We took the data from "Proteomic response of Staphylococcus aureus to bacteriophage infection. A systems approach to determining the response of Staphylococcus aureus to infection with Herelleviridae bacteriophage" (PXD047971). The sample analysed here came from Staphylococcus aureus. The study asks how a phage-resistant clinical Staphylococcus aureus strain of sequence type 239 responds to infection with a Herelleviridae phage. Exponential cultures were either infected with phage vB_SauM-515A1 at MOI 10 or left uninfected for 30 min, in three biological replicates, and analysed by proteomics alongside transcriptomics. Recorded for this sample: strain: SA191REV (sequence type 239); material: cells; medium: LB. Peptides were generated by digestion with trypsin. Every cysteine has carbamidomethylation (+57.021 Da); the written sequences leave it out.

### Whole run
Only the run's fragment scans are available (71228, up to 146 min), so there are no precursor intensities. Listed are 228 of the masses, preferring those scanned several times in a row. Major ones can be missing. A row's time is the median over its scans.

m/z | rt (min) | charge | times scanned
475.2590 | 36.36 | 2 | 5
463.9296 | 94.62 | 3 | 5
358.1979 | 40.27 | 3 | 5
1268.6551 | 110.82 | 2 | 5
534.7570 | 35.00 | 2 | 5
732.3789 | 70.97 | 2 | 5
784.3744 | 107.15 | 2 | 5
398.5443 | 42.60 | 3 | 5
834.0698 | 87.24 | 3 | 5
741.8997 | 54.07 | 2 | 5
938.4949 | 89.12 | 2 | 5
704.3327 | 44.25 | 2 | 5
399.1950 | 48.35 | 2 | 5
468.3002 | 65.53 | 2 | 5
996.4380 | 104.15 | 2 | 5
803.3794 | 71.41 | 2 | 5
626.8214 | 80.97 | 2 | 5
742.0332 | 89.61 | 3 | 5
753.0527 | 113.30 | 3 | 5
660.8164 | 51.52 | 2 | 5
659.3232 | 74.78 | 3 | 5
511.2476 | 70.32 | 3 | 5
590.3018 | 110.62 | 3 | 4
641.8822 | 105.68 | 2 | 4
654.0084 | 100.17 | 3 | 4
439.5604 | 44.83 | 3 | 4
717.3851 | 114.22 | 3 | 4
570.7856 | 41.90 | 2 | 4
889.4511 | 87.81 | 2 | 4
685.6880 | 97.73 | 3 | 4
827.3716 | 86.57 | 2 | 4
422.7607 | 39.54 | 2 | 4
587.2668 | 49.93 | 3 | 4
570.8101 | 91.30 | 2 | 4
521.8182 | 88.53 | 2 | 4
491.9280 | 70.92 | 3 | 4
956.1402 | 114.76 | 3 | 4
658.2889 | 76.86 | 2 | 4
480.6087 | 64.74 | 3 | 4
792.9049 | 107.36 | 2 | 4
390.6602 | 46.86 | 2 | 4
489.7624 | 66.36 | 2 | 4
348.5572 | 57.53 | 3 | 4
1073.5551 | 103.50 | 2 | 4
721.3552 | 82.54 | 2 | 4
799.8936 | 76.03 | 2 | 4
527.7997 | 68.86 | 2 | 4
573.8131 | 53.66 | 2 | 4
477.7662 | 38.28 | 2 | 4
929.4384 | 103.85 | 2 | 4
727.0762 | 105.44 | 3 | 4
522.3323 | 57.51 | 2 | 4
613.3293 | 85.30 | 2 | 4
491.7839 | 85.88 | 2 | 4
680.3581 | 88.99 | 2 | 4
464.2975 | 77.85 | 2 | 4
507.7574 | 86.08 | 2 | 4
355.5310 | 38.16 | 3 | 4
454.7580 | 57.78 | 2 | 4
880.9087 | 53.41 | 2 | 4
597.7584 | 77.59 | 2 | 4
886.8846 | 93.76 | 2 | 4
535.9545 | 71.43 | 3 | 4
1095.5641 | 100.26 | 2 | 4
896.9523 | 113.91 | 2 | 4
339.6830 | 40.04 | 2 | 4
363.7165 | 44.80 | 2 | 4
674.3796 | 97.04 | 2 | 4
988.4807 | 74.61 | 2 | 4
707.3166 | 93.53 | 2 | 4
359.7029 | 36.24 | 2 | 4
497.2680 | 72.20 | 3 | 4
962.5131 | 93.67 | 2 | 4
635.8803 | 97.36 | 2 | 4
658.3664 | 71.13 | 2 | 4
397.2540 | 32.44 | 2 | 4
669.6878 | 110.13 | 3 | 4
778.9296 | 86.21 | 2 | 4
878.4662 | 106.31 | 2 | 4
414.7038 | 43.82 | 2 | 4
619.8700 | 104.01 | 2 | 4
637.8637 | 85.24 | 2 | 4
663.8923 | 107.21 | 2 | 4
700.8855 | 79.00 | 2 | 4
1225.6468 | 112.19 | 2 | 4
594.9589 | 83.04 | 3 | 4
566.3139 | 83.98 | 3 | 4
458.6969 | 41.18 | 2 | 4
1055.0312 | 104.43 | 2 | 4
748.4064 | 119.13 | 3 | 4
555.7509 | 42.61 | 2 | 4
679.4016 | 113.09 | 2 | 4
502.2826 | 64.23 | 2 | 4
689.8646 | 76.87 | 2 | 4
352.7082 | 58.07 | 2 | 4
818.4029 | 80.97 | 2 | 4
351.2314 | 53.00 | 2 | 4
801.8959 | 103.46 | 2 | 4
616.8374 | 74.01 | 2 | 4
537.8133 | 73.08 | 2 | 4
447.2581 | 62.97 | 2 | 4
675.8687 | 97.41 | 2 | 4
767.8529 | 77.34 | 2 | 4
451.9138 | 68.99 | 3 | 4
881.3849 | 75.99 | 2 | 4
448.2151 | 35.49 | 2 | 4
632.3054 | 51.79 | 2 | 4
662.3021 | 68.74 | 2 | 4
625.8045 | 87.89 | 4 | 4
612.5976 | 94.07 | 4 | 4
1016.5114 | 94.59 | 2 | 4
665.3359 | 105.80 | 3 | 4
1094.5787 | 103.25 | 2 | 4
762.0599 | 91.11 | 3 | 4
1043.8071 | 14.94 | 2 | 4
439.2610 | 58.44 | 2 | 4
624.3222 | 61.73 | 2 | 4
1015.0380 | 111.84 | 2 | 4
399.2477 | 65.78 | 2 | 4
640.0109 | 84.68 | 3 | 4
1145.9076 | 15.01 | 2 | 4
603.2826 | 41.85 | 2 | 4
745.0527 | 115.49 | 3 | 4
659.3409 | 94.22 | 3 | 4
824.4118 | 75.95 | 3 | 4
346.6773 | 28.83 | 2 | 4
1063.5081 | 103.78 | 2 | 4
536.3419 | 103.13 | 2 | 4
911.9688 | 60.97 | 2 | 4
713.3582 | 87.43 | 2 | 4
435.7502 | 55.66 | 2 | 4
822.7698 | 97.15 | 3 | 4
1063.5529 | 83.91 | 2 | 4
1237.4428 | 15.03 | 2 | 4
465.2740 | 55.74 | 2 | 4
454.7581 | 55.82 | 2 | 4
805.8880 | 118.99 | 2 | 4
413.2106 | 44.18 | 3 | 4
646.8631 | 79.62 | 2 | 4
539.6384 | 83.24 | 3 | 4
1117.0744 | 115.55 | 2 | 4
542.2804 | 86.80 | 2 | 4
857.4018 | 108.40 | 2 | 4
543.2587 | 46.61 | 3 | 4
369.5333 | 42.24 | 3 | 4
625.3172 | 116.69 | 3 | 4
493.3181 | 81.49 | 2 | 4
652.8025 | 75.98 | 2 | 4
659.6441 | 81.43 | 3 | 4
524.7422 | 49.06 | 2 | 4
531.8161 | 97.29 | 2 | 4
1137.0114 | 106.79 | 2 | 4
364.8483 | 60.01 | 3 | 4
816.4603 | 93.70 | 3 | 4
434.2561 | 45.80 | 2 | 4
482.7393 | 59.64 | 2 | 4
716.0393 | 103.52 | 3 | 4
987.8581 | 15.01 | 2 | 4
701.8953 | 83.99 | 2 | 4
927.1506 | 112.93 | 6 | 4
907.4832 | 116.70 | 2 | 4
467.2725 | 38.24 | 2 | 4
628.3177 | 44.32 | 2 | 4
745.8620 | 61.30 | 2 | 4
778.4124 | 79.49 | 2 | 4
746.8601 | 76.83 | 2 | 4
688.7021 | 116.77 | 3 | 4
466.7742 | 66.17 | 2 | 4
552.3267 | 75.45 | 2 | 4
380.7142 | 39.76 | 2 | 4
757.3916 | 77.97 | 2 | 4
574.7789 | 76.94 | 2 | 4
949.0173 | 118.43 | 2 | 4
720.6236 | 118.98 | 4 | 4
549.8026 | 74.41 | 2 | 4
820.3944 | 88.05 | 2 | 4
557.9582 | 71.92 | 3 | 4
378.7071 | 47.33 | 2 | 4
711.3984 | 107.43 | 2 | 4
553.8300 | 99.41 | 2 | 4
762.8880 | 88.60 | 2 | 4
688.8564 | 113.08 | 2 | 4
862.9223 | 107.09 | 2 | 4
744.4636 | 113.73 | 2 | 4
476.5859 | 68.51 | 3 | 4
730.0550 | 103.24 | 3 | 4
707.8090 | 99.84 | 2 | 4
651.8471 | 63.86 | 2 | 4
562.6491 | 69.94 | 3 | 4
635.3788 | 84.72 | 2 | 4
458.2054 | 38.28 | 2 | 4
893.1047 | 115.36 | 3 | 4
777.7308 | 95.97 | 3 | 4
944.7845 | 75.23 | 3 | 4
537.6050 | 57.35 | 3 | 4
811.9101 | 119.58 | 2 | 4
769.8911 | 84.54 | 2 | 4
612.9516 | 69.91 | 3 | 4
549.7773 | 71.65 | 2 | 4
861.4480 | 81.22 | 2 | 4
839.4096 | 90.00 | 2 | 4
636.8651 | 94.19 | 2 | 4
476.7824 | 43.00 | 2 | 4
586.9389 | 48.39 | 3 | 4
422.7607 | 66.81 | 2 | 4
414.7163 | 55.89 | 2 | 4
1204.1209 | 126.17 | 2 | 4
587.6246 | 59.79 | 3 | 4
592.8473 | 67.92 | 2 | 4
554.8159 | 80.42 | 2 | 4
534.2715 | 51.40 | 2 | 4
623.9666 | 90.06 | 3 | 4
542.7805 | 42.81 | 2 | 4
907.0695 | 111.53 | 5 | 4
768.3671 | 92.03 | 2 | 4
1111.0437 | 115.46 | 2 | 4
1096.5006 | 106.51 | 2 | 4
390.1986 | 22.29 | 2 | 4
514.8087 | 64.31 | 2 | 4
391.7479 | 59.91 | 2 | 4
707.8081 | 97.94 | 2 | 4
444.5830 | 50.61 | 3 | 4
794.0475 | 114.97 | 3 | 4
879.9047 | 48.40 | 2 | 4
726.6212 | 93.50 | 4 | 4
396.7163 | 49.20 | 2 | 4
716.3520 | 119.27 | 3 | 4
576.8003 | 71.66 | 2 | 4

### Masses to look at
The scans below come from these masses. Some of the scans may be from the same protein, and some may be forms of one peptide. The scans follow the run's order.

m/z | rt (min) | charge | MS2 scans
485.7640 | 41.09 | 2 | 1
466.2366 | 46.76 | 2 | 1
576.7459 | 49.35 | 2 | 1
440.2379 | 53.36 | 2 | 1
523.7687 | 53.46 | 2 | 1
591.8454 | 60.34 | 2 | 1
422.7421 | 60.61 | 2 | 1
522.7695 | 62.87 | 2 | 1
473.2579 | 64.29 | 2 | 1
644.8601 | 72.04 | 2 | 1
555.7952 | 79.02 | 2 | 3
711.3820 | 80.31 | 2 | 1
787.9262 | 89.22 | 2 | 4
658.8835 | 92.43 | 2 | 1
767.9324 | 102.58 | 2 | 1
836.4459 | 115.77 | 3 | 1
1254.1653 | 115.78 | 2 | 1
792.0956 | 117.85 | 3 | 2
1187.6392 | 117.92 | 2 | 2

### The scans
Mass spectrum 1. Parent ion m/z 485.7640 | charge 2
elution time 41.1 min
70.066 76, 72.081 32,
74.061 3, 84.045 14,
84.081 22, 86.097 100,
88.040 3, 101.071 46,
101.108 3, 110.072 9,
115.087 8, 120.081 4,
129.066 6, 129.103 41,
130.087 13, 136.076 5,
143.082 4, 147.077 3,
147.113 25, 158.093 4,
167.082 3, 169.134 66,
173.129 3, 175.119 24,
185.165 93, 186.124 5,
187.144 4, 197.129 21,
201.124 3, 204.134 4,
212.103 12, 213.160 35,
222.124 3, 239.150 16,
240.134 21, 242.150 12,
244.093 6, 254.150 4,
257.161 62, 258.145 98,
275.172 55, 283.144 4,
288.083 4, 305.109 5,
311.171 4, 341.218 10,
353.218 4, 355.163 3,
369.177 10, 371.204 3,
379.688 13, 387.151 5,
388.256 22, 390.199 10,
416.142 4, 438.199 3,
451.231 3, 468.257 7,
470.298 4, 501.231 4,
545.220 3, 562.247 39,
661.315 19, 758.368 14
First choice: IVPVGDDQK (99%)
Peaks accounted for:
147.113 → y1 +K
275.172 → y2 +Q
390.199 → y3 +D
562.247 → y5 +GD
661.315 → y6 +V
758.368 → y7 +P
379.688 → y7²⁺
213.160 → b2 +IV
129.103 → y1-H2O
130.087 → y1-NH3
257.161 → y2-H2O
258.145 → y2-NH3
545.220 → y5-NH3
185.165 → a2
169.134 → int. VP-CO
197.129 → int. VP
244.093 → int. DQ
254.150 → int. PVG
288.083 → int. GDD
353.218 → int. VPVG
369.177 → int. PVGD
387.151 → int. VGDD
416.142 → int. GDDQ
70.066 → imm(P)
72.081 → imm(V)
84.045 → imm(Q-NH3)
84.081 → imm(K-NH3)
86.097 → imm(L/I)
88.040 → imm(D)
101.071 → imm(Q)
101.108 → imm(K)

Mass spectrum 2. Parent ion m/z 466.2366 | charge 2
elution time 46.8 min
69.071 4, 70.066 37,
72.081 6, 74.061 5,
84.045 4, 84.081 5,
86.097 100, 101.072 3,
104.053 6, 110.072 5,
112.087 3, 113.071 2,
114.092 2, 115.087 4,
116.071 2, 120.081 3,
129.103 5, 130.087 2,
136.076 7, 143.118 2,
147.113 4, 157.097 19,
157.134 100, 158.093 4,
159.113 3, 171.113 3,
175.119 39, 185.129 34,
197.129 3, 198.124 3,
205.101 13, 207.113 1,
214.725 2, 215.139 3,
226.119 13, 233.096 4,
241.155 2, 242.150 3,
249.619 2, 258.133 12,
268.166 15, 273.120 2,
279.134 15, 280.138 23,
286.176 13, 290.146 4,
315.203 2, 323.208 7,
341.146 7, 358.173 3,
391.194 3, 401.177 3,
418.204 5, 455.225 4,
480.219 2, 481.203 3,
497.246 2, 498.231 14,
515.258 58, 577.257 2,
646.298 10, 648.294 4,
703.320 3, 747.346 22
First choice: AITMPQDR (99%)
Peaks accounted for:
175.119 → y1 +R
290.146 → y2 +D
418.204 → y3 +Q
515.258 → y4 +P
258.133 → y4²⁺
646.298 → y5 +M
747.346 → y6 +T
185.129 → b2 +AI
286.176 → b3 +T
158.093 → y1-NH3
273.120 → y2-NH3
401.177 → y3-NH3
497.246 → y4-H2O
498.231 → y4-NH3
249.619 → y4-NH3²⁺
268.166 → b3-H2O
157.134 → a2
197.129 → int. IT-H2O
198.124 → int. PQ-CO
205.101 → int. TM-CO
215.139 → int. IT
226.119 → int. PQ
233.096 → int. TM
341.146 → int. PQD
70.066 → imm(P)
74.061 → imm(T)
84.045 → imm(Q-NH3)
86.097 → imm(L/I)
101.072 → imm(Q)
104.053 → imm(M)
112.087 → imm(R-NH3)

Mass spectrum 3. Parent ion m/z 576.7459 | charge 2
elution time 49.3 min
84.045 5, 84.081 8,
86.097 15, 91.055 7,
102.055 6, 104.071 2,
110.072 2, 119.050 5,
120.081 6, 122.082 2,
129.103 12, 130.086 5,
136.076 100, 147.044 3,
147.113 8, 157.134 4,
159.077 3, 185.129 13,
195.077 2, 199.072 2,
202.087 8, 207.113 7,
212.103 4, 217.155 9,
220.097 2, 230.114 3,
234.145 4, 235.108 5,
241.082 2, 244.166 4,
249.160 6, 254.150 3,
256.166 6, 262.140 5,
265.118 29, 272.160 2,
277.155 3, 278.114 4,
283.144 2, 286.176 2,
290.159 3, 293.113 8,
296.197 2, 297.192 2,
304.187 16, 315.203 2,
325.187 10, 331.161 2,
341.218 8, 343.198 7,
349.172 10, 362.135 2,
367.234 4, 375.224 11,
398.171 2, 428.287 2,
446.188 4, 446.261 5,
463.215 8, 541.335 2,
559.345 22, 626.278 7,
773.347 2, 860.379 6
First choice: YESFYNSDK (99%)
Peaks accounted for:
147.113 → y1 +K
262.140 → y2 +D
349.172 → y3 +S
463.215 → y4 +N
626.278 → y5 +Y
773.347 → y6 +F
860.379 → y7 +S
293.113 → b2 +YE
129.103 → y1-H2O
130.086 → y1-NH3
331.161 → y3-H2O
446.188 → y4-NH3
362.135 → b3-H2O
265.118 → a2
207.113 → int. SF-CO
235.108 → int. SF
278.114 → int. YN
398.171 → int. SFY
84.045 → imm(E-H2O)
84.081 → imm(K-NH3)
102.055 → imm(E)
120.081 → imm(F)
136.076 → imm(Y)

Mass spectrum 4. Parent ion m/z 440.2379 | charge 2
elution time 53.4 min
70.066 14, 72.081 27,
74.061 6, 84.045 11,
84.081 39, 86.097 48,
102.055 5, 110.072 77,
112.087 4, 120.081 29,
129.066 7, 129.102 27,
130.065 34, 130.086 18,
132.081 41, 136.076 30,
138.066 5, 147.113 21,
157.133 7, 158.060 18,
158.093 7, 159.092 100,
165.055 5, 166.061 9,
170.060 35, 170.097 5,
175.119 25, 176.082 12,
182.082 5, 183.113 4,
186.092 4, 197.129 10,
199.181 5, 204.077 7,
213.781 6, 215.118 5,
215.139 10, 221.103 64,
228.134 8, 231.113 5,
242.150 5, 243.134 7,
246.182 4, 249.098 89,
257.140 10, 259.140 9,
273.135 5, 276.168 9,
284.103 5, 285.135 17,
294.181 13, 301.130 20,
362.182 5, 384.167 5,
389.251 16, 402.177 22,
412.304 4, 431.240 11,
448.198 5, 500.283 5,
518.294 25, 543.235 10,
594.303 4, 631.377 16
First choice: [Gln->pyro-Glu]-QHIELTR (99%)
Peaks accounted for:
175.119 → y1 +R
276.168 → y2 +T
389.251 → y3 +L
518.294 → y4 +E
631.377 → y5 +I
249.098 → b2 +[Gln->pyro-Glu]-QH
362.182 → b3 +I
158.093 → y1-NH3
259.140 → y2-NH3
500.283 → y4-H2O
84.045 → a1
221.103 → a2
74.061 → imm(T)
86.097 → imm(L/I)
102.055 → imm(E)
110.072 → imm(H)
112.087 → imm(R-NH3)

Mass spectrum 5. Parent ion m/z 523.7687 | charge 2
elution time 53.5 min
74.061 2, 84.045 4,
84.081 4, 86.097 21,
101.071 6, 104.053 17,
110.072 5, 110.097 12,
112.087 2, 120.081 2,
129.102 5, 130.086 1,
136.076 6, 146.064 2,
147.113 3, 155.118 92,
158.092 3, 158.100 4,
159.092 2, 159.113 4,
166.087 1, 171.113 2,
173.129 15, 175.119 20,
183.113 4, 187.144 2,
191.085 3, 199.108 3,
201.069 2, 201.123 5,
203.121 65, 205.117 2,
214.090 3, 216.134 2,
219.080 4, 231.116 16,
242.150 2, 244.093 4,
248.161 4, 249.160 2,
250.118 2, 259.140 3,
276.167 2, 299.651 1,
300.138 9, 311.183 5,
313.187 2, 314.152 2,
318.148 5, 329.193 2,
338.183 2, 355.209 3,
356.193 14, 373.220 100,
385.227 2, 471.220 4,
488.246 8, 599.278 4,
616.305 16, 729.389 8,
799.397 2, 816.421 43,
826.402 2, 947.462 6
First choice: VMSLQDPTR (99%)
Peaks accounted for:
175.119 → y1 +R
276.167 → y2 +T
373.220 → y3 +P
488.246 → y4 +D
616.305 → y5 +Q
729.389 → y6 +L
816.421 → y7 +S
947.462 → y8 +M
231.116 → b2 +VM
318.148 → b3 +S
158.092 → y1-NH3
259.140 → y2-NH3
355.209 → y3-H2O
356.193 → y3-NH3
471.220 → y4-NH3
599.278 → y5-NH3
299.651 → y5-H2O²⁺
799.397 → y7-NH3
300.138 → b3-H2O
203.121 → a2
171.113 → int. PT-CO
173.129 → int. SL-CO
183.113 → int. SL-H2O
191.085 → int. MS-CO
199.108 → int. PT
201.069 → int. MS-H2O
201.123 → int. SL
219.080 → int. MS
242.150 → int. LQ
244.093 → int. QD
74.061 → imm(T)
84.045 → imm(Q-NH3)
86.097 → imm(L/I)
101.071 → imm(Q)
104.053 → imm(M)
112.087 → imm(R-NH3)

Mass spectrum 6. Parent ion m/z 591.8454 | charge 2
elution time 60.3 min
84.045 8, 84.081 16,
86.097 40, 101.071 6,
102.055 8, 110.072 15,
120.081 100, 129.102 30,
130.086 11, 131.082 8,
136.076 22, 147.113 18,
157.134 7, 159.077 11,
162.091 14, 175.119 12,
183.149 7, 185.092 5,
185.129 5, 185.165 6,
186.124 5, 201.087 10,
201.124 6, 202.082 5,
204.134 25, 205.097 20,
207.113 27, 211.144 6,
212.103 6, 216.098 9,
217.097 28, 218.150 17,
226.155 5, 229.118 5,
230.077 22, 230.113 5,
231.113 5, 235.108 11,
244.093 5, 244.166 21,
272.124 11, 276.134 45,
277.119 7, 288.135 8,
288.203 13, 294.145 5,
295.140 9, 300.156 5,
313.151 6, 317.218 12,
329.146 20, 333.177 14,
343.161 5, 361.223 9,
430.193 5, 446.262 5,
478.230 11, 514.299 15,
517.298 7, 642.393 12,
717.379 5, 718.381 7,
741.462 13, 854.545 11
First choice: NDVLVKPEIR (99%)
Peaks accounted for:
175.119 → y1 +R
288.203 → y2 +I
514.299 → y4 +PE
642.393 → y5 +K
741.462 → y6 +V
854.545 → y7 +L
230.077 → b2 +ND
329.146 → b3 +V
202.082 → a2
84.045 → imm(E-H2O)
84.081 → imm(K-NH3)
86.097 → imm(L/I)
102.055 → imm(E)

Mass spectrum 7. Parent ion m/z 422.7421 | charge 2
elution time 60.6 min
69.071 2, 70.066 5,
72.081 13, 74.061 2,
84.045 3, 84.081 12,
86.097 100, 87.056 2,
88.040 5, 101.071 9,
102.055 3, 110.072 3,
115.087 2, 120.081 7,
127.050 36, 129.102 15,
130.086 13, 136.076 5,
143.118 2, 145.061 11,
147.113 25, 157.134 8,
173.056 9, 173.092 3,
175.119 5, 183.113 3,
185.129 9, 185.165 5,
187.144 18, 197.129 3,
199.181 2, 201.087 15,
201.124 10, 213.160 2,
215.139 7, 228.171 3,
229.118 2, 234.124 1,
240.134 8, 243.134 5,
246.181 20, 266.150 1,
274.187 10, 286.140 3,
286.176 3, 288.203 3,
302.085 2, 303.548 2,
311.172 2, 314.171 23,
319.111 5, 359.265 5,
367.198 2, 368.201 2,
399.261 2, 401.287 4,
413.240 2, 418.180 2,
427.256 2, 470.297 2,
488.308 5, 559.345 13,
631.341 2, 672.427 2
First choice: GDLAEIVK (99%)
Peaks accounted for:
147.113 → y1 +K
246.181 → y2 +V
359.265 → y3 +I
488.308 → y4 +E
559.345 → y5 +A
672.427 → y6 +L
173.056 → b2 +GD
286.140 → b3 +L
129.102 → y1-H2O
130.086 → y1-NH3
228.171 → y2-H2O
470.297 → y4-H2O
145.061 → a2
157.134 → int. LA-CO
173.092 → int. AE-CO
185.129 → int. LA
185.165 → int. IV-CO
201.087 → int. AE
201.124 → int. DL-CO
213.160 → int. IV
215.139 → int. EI-CO
229.118 → int. DL
243.134 → int. EI
314.171 → int. LAE
413.240 → int. AEIV
427.256 → int. LAEI
72.081 → imm(V)
84.045 → imm(E-H2O)
84.081 → imm(K-NH3)
86.097 → imm(L/I)
88.040 → imm(D)
102.055 → imm(E)

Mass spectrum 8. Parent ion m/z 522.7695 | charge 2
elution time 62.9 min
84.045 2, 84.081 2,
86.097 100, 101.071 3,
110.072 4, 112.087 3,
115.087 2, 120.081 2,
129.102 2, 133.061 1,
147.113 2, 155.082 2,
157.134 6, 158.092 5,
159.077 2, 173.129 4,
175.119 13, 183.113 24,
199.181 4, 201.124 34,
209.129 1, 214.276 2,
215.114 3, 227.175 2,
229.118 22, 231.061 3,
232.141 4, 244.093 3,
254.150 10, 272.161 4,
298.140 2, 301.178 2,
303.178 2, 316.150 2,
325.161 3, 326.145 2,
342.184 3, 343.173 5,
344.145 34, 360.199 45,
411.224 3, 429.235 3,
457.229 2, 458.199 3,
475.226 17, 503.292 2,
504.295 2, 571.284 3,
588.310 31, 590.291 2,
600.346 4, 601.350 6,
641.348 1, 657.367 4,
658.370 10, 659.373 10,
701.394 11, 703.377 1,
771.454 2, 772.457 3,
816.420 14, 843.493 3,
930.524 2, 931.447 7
First choice: LDDILDQGR (99%)
Peaks accounted for:
175.119 → y1 +R
232.141 → y2 +G
360.199 → y3 +Q
475.226 → y4 +D
588.310 → y5 +L
701.394 → y6 +I
816.420 → y7 +D
931.447 → y8 +D
229.118 → b2 +LD
344.145 → b3 +D
457.229 → b4 +I
158.092 → y1-NH3
215.114 → y2-NH3
343.173 → y3-NH3
458.199 → y4-NH3
571.284 → y5-NH3
201.124 → a2
316.150 → a3
429.235 → a4
199.181 → int. IL-CO
227.175 → int. IL
231.061 → int. DD
244.093 → int. DQ
84.045 → imm(Q-NH3)
86.097 → imm(L/I)
101.071 → imm(Q)
112.087 → imm(R-NH3)
Apparently also in the isolation window: LSALGPGGLTR/2 at m/z 521.31, with b3 272.161, y5 503.292, y6 600.346, y7 657.367

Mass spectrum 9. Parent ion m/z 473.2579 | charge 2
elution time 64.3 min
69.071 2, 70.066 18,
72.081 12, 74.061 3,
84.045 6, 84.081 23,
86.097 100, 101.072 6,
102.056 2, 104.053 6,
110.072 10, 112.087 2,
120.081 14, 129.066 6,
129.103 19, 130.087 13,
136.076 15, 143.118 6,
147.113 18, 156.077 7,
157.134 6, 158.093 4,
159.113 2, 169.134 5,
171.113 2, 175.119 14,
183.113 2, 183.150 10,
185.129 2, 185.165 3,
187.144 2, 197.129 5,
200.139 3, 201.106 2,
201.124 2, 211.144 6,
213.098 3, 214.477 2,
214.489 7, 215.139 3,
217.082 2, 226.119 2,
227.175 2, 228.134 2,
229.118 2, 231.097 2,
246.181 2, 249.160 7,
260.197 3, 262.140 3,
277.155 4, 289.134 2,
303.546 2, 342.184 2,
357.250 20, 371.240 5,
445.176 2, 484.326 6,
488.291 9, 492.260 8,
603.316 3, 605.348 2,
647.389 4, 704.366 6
First choice: AGLTDMPIK (99%)
Peaks accounted for:
147.113 → y1 +K
260.197 → y2 +I
357.250 → y3 +P
488.291 → y4 +M
603.316 → y5 +D
704.366 → y6 +T
129.066 → b2 +AG
129.103 → y1-H2O
130.087 → y1-NH3
101.072 → a2
143.118 → int. GL-CO
171.113 → int. GL
183.150 → int. PI-CO
187.144 → int. LT-CO
197.129 → int. LT-H2O
211.144 → int. PI
215.139 → int. LT
217.082 → int. TD
342.184 → int. MPI
445.176 → int. TDMP
70.066 → imm(P)
74.061 → imm(T)
84.081 → imm(K-NH3)
86.097 → imm(L/I)
104.053 → imm(M)

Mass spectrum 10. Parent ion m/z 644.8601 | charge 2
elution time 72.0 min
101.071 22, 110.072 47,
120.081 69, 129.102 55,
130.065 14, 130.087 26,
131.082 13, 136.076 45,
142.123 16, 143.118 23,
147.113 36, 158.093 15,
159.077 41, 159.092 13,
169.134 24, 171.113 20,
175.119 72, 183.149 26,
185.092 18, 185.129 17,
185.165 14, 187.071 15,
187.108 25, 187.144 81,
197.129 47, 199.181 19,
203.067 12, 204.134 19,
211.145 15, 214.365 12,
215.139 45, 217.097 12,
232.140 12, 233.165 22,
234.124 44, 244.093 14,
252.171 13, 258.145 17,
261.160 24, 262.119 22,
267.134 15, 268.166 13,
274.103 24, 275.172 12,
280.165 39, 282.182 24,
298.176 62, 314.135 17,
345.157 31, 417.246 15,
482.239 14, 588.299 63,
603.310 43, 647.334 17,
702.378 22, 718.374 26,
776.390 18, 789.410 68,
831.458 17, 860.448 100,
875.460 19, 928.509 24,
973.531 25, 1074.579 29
First choice: LTTIASVGELER (99%)
Peaks accounted for:
175.119 → y1 +R
417.246 → y3 +LE
603.310 → y5 +GE
702.378 → y6 +V
789.410 → y7 +S
860.448 → y8 +A
973.531 → y9 +I
1074.579 → y10 +T
215.139 → b2 +LT
158.093 → y1-NH3
197.129 → b2-H2O
298.176 → b3-H2O
187.144 → a2
258.145 → int. ASV

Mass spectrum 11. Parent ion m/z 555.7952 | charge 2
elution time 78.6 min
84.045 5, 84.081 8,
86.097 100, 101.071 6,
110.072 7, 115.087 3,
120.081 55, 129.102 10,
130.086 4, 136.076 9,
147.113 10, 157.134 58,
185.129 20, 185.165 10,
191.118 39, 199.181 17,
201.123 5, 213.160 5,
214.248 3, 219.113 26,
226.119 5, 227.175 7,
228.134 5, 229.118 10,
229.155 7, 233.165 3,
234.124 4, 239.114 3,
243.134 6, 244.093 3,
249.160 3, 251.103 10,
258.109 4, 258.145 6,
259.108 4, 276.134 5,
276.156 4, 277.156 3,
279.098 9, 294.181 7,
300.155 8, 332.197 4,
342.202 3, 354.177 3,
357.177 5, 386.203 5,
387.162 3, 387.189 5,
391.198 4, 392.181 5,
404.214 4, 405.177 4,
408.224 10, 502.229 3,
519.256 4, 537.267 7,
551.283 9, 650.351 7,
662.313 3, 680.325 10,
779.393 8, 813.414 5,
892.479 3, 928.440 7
First choice: AFLVEFQEK (99%)
Peaks accounted for:
147.113 → y1 +K
276.156 → y2 +E
404.214 → y3 +Q
551.283 → y4 +F
680.325 → y5 +E
779.393 → y6 +V
892.479 → y7 +L
219.113 → b2 +AF
332.197 → b3 +L
129.102 → y1-H2O
130.086 → y1-NH3
258.145 → y2-H2O
386.203 → y3-H2O
387.189 → y3-NH3
662.313 → y5-H2O
191.118 → a2
185.165 → int. LV-CO
201.123 → int. VE-CO
213.160 → int. LV
229.118 → int. VE
258.109 → int. QE
276.134 → int. FQ
342.202 → int. LVE
405.177 → int. EFQ
84.045 → imm(E-H2O)
84.081 → imm(K-NH3)
86.097 → imm(L/I)
101.071 → imm(Q)
120.081 → imm(F)

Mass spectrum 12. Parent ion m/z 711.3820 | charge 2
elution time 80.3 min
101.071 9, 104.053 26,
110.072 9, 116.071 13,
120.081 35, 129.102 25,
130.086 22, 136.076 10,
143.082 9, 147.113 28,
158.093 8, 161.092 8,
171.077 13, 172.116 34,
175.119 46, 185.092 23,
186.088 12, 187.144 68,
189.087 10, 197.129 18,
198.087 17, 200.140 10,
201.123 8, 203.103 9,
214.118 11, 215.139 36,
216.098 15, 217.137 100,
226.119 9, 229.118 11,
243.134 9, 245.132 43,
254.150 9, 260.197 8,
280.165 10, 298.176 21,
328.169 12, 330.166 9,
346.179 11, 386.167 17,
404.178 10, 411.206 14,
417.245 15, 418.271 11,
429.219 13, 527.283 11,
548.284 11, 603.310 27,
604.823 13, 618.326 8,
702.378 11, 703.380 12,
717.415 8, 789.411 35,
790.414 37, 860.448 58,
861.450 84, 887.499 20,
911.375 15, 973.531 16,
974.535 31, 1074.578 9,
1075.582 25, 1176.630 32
First choice: MLTTIASVGELER with an M+2 precursor (99%)
Peaks accounted for:
175.119 → y1 +R
417.245 → y3 +LE
603.310 → y5 +GE
702.378 → y6 +V
789.411 → y7 +S
860.448 → y8 +A
973.531 → y9 +I
1074.578 → y10 +T
245.132 → b2 +ML
346.179 → b3 +T
158.093 → y1-NH3
328.169 → b3-H2O
429.219 → b4-H2O
217.137 → a2
104.053 → imm(M)
703.380 → y6 iso1
790.414 → y7 iso1
861.450 → y8 iso1
974.535 → y9 iso1
1075.582 → y10 iso1

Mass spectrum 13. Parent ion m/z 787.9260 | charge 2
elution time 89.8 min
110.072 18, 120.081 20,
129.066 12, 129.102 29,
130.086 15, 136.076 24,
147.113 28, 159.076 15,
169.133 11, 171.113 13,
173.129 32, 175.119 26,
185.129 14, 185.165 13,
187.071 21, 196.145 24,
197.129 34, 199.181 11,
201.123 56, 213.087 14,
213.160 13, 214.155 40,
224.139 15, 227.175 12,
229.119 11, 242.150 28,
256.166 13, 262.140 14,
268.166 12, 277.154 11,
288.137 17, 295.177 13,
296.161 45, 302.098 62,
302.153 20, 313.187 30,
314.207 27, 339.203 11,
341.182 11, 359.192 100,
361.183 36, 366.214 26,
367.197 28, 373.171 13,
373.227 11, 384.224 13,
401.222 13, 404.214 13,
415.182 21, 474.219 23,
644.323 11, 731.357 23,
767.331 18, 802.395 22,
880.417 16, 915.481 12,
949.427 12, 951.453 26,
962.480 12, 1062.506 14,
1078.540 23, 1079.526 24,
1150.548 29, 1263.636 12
First choice: QLAAIYLASGIDPDK (99%)
Peaks accounted for:
147.113 → y1 +K
262.140 → y2 +D
359.192 → y3 +P
474.219 → y4 +D
644.323 → y6 +GI
731.357 → y7 +S
802.395 → y8 +A
915.481 → y9 +L
1078.540 → y10 +Y
242.150 → b2 +QL
313.187 → b3 +A
384.224 → b4 +A
129.102 → y1-H2O
130.086 → y1-NH3
341.182 → y3-H2O
224.139 → b2-H2O
295.177 → b3-H2O
296.161 → b3-NH3
366.214 → b4-H2O
367.197 → b4-NH3
214.155 → a2
256.166 → int. LAA
373.171 → int. SGID
136.076 → imm(Y)
Apparently also in the isolation window: DADLVILDDDMNVK/2 at m/z 788.39, with b2 187.071, b3 302.098, b4 415.182, y8 949.427, y9 1062.506

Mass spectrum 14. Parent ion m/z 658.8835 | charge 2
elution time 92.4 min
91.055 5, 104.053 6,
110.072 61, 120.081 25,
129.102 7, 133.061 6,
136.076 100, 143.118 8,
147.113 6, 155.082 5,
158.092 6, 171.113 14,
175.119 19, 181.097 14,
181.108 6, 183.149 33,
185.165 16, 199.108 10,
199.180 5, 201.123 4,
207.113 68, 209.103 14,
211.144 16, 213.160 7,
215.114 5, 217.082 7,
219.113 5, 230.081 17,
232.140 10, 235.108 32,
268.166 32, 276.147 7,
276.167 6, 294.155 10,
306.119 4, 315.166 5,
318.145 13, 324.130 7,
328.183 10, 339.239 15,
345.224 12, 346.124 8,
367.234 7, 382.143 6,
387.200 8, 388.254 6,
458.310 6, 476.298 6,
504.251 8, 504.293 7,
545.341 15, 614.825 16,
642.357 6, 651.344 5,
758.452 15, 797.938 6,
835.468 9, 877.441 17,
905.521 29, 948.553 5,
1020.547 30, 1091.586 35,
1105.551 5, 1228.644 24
First choice: GIPTIGNYIGALK (80%)
Peaks accounted for:
147.113 → y1 +K
388.254 → y4 +GAL
835.468 → y8
948.553 → y9 +I
171.113 → b2 +GI
268.166 → b3 +P
129.102 → y1-H2O
143.118 → a2
136.076 → imm(Y)

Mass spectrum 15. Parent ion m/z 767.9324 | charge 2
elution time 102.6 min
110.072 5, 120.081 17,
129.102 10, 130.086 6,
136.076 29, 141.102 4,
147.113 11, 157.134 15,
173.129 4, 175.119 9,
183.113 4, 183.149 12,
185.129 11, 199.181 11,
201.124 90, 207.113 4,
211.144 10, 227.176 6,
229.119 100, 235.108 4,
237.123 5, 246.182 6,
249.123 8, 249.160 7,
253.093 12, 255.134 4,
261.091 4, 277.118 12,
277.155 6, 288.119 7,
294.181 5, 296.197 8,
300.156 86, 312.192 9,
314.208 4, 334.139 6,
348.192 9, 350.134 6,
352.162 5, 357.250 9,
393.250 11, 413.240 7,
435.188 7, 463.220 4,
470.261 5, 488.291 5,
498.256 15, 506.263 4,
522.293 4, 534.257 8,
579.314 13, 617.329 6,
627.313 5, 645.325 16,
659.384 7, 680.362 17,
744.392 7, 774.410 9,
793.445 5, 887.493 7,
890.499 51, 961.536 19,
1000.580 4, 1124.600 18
Against scan 9, the neutral mass is about 589.35 Da heavier. The peaks in common include that scan's y1, y3 and y4.
First choice: LISIYAGLTDMPIK (50%)
Peaks accounted for:
147.113 → y1 +K
357.250 → y3 +PI
488.291 → y4 +M
227.176 → b2 +LI
314.208 → b3 +S
129.102 → y1-H2O
130.086 → y1-NH3
296.197 → b3-H2O
199.181 → a2
136.076 → imm(Y)

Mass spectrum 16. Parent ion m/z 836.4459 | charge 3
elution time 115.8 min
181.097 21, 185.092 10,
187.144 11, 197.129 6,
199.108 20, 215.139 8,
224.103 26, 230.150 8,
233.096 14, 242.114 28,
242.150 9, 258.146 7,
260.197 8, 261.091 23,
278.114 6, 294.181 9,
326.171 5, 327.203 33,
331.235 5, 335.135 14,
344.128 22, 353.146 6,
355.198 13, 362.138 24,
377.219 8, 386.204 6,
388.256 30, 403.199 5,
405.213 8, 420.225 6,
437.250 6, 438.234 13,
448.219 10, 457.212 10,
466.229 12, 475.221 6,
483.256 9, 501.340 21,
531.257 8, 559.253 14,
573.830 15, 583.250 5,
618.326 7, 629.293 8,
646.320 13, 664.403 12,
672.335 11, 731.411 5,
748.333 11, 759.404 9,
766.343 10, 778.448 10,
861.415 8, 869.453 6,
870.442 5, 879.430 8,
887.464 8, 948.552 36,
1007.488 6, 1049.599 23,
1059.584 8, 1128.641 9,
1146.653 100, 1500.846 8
First choice: METLFSGIQPSGIPTIGNYIGALK (99%)
Peaks accounted for:
260.197 → y2 +LK
331.235 → y3 +A
388.256 → y4 +G
501.340 → y5 +I
664.403 → y6 +Y
778.448 → y7 +N
948.552 → y9 +IG
1049.599 → y10 +T
1146.653 → y11 +P
573.830 → y11²⁺
1500.846 → y15
261.091 → b2 +ME
362.138 → b3 +T
475.221 → b4 +L
766.343 → b7 +FSG
879.430 → b8 +I
1007.488 → b9 +Q
1128.641 → y11-H2O
344.128 → b3-H2O
457.212 → b4-H2O
748.333 → b7-H2O
861.415 → b8-H2O
233.096 → a2
181.097 → int. PT-H2O
185.092 → int. PS
187.144 → int. TL-CO
197.129 → int. TL-H2O
199.108 → int. PT
215.139 → int. TL
224.103 → int. PSG-H2O
242.114 → int. PSG
242.150 → int. IQ
258.146 → int. SGI
278.114 → int. NY
335.135 → int. GNY
355.198 → int. PSGI
386.204 → int. SGIQ
405.213 → int. LFSG
448.219 → int. IGNY
483.256 → int. PTIGN
646.320 → int. PTIGNY

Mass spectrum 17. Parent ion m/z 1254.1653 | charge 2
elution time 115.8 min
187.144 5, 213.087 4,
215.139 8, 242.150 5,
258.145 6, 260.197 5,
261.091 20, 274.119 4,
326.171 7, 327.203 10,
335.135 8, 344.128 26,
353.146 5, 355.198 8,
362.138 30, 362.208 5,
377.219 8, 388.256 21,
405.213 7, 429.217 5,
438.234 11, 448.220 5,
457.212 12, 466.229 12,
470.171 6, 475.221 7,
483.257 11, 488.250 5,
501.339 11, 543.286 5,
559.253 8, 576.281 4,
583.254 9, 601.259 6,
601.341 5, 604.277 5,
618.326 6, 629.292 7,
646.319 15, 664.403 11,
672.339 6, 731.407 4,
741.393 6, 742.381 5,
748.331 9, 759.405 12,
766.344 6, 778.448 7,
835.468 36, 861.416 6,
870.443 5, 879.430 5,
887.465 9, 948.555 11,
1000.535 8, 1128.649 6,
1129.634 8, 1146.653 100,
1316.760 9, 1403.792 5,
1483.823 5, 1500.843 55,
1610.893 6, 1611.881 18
Same neutral mass as scan 16, in a different charge state and at about the same time. Shared peaks include that scan's y2, y4, y5, y6, y7, y9, y11 and y15.
First choice: METLFSGIQPSGIPTIGNYIGALK (99%)
Peaks accounted for:
260.197 → y2 +LK
388.256 → y4 +GA
501.339 → y5 +I
664.403 → y6 +Y
778.448 → y7 +N
835.468 → y8 +G
948.555 → y9 +I
1146.653 → y11 +PT
1316.760 → y13 +GI
1403.792 → y14 +S
1500.843 → y15 +P
261.091 → b2 +ME
362.138 → b3 +T
475.221 → b4 +L
766.344 → b7 +FSG
879.430 → b8 +I
1128.649 → y11-H2O
1129.634 → y11-NH3
1483.823 → y15-NH3
1610.893 → y16-H2O
1611.881 → y16-NH3
344.128 → b3-H2O
457.212 → b4-H2O
604.277 → b5-H2O
748.331 → b7-H2O
861.416 → b8-H2O
187.144 → int. TL-CO
215.139 → int. TL
242.150 → int. IQ
258.145 → int. SGI
335.135 → int. GNY
355.198 → int. PSGI
362.208 → int. TLF
405.213 → int. LFSG
448.220 → int. IGNY
483.257 → int. PTIGN
646.319 → int. PTIGNY

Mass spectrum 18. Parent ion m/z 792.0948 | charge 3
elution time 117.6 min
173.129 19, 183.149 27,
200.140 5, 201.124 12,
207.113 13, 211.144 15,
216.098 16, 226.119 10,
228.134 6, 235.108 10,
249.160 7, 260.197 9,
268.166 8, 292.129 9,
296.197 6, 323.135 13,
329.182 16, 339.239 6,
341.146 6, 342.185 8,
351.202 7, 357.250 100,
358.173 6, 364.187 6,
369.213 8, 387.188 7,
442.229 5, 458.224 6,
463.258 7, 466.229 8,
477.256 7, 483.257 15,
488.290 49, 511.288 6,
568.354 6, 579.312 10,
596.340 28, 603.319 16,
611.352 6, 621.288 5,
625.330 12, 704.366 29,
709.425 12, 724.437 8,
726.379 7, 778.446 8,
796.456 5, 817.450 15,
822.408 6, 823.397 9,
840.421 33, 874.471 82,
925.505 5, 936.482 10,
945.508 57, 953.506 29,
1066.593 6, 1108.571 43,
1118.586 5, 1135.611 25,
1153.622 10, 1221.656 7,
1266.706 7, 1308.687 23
Compared with scan 9, this peptide measures about 1428.76 Da heavier. The peaks in common include that scan's y2, y3, y4, y5 and y6.
First choice: DNKPGITNLISIYAGLTDMPIK (99%)
Peaks accounted for:
260.197 → y2 +IK
357.250 → y3 +P
488.290 → y4 +M
603.319 → y5 +D
704.366 → y6 +T
817.450 → y7 +L
874.471 → y8 +G
945.508 → y9 +A
1108.571 → y10 +Y
1221.656 → y11 +I
1308.687 → y12 +S
358.173 → b3 +DNK
625.330 → b6 +PGI
726.379 → b7 +T
840.421 → b8 +N
953.506 → b9 +L
477.256 → b9²⁺
1066.593 → b10 +I
1153.622 → b11 +S
1266.706 → b12 +I
339.239 → y3-H2O
341.146 → b3-NH3
822.408 → b8-H2O
823.397 → b8-NH3
936.482 → b9-NH3
1135.611 → b11-H2O
925.505 → a9
173.129 → int. IS-CO
183.149 → int. PI-CO
200.140 → int. NL-CO
201.124 → int. IS
207.113 → int. YA-CO
211.144 → int. PI
216.098 → int. TN
228.134 → int. NL
235.108 → int. YA
268.166 → int. PGI
292.129 → int. YAG
329.182 → int. ITN
342.185 → int. MPI
364.187 → int. SIY
369.213 → int. PGIT
387.188 → int. GLTD
483.257 → int. PGITN
596.340 → int. PGITNL

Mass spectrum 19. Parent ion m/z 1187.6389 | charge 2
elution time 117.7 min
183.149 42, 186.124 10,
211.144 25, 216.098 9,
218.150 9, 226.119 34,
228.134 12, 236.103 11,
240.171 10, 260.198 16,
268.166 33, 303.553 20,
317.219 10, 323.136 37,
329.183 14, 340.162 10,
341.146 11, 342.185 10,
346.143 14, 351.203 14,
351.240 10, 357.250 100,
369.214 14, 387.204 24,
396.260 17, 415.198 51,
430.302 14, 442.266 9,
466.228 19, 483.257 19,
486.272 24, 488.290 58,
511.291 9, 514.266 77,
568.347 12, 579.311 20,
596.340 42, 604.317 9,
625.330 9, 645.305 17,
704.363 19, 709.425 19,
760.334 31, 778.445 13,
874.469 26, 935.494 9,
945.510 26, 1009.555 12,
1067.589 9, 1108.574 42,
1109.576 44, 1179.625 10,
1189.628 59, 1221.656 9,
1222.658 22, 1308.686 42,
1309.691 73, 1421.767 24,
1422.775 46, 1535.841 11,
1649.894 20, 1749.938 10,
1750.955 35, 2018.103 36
Same neutral mass as scan 18, at another charge and at about the same time. Recurring here: that scan's y3, y4, y6, y8, y9, y10, y11 and y12.
First choice: DNKPGITNLISIYAGLTDMPIK (98%)
Peaks accounted for:
260.198 → y2 +IK
357.250 → y3 +P
488.290 → y4 +M
704.363 → y6 +TD
874.469 → y8 +GL
945.510 → y9 +A
1108.574 → y10 +Y
1221.656 → y11 +I
1308.686 → y12 +S
1421.767 → y13 +I
1749.938 → y16 +TNL
625.330 → b6
340.162 → b3-H2O
341.146 → b3-NH3
935.494 → b9-H2O
268.166 → int. PGI
329.183 → int. ITN
342.185 → int. MPI
369.214 → int. PGIT
396.260 → int. KPGI
442.266 → int. ITNL
483.257 → int. PGITN
596.340 → int. PGITNL
1109.576 → y10 iso1

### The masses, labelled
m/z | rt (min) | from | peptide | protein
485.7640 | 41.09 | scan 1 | IVPVGDDQK | trpS
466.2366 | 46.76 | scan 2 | AITMPQDR | trpS
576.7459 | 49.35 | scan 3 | YESFYNSDK | trpS
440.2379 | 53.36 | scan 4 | [Gln->pyro-Glu]-QHIELTR | trpS
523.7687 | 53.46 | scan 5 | VMSLQDPTR | trpS
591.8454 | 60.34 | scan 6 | NDVLVKPEIR | trpS
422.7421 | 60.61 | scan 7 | GDLAEIVK | trpS
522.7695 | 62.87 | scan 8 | LDDILDQGR | trpS
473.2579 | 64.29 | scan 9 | AGLTDMPIK | trpS
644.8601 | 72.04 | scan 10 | LTTIASVGELER | trpS
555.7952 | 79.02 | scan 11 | AFLVEFQEK | trpS
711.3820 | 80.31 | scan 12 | MLTTIASVGELER with an M+2 precursor | trpS
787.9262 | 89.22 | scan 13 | QLAAIYLASGIDPDK | trpS
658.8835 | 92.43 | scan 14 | GIPTIGNYIGALK (uncertain) | trpS, if the peptide is right
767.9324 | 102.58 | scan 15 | LISIYAGLTDMPIK (uncertain) | trpS, if the peptide is right
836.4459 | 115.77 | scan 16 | METLFSGIQPSGIPTIGNYIGALK | trpS
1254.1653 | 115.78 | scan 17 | METLFSGIQPSGIPTIGNYIGALK | trpS
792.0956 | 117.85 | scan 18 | DNKPGITNLISIYAGLTDMPIK | trpS
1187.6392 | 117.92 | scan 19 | DNKPGITNLISIYAGLTDMPIK | trpS

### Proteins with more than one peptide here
- Scans 1, 2, 3, 4, 5, 6, 7, 8, 9, 10, 11, 12, 13, 16, 17, 18 and 19: 15 peptides of Tryptophan--tRNA ligase (trpS, P67592). These scans cover residues 1-24, 44-51, 60-74, 92-104, 141-156, 167-176, 184-192, 234-255 and 271-305 of its 329 residues. Scans 14 and 15 may belong here too.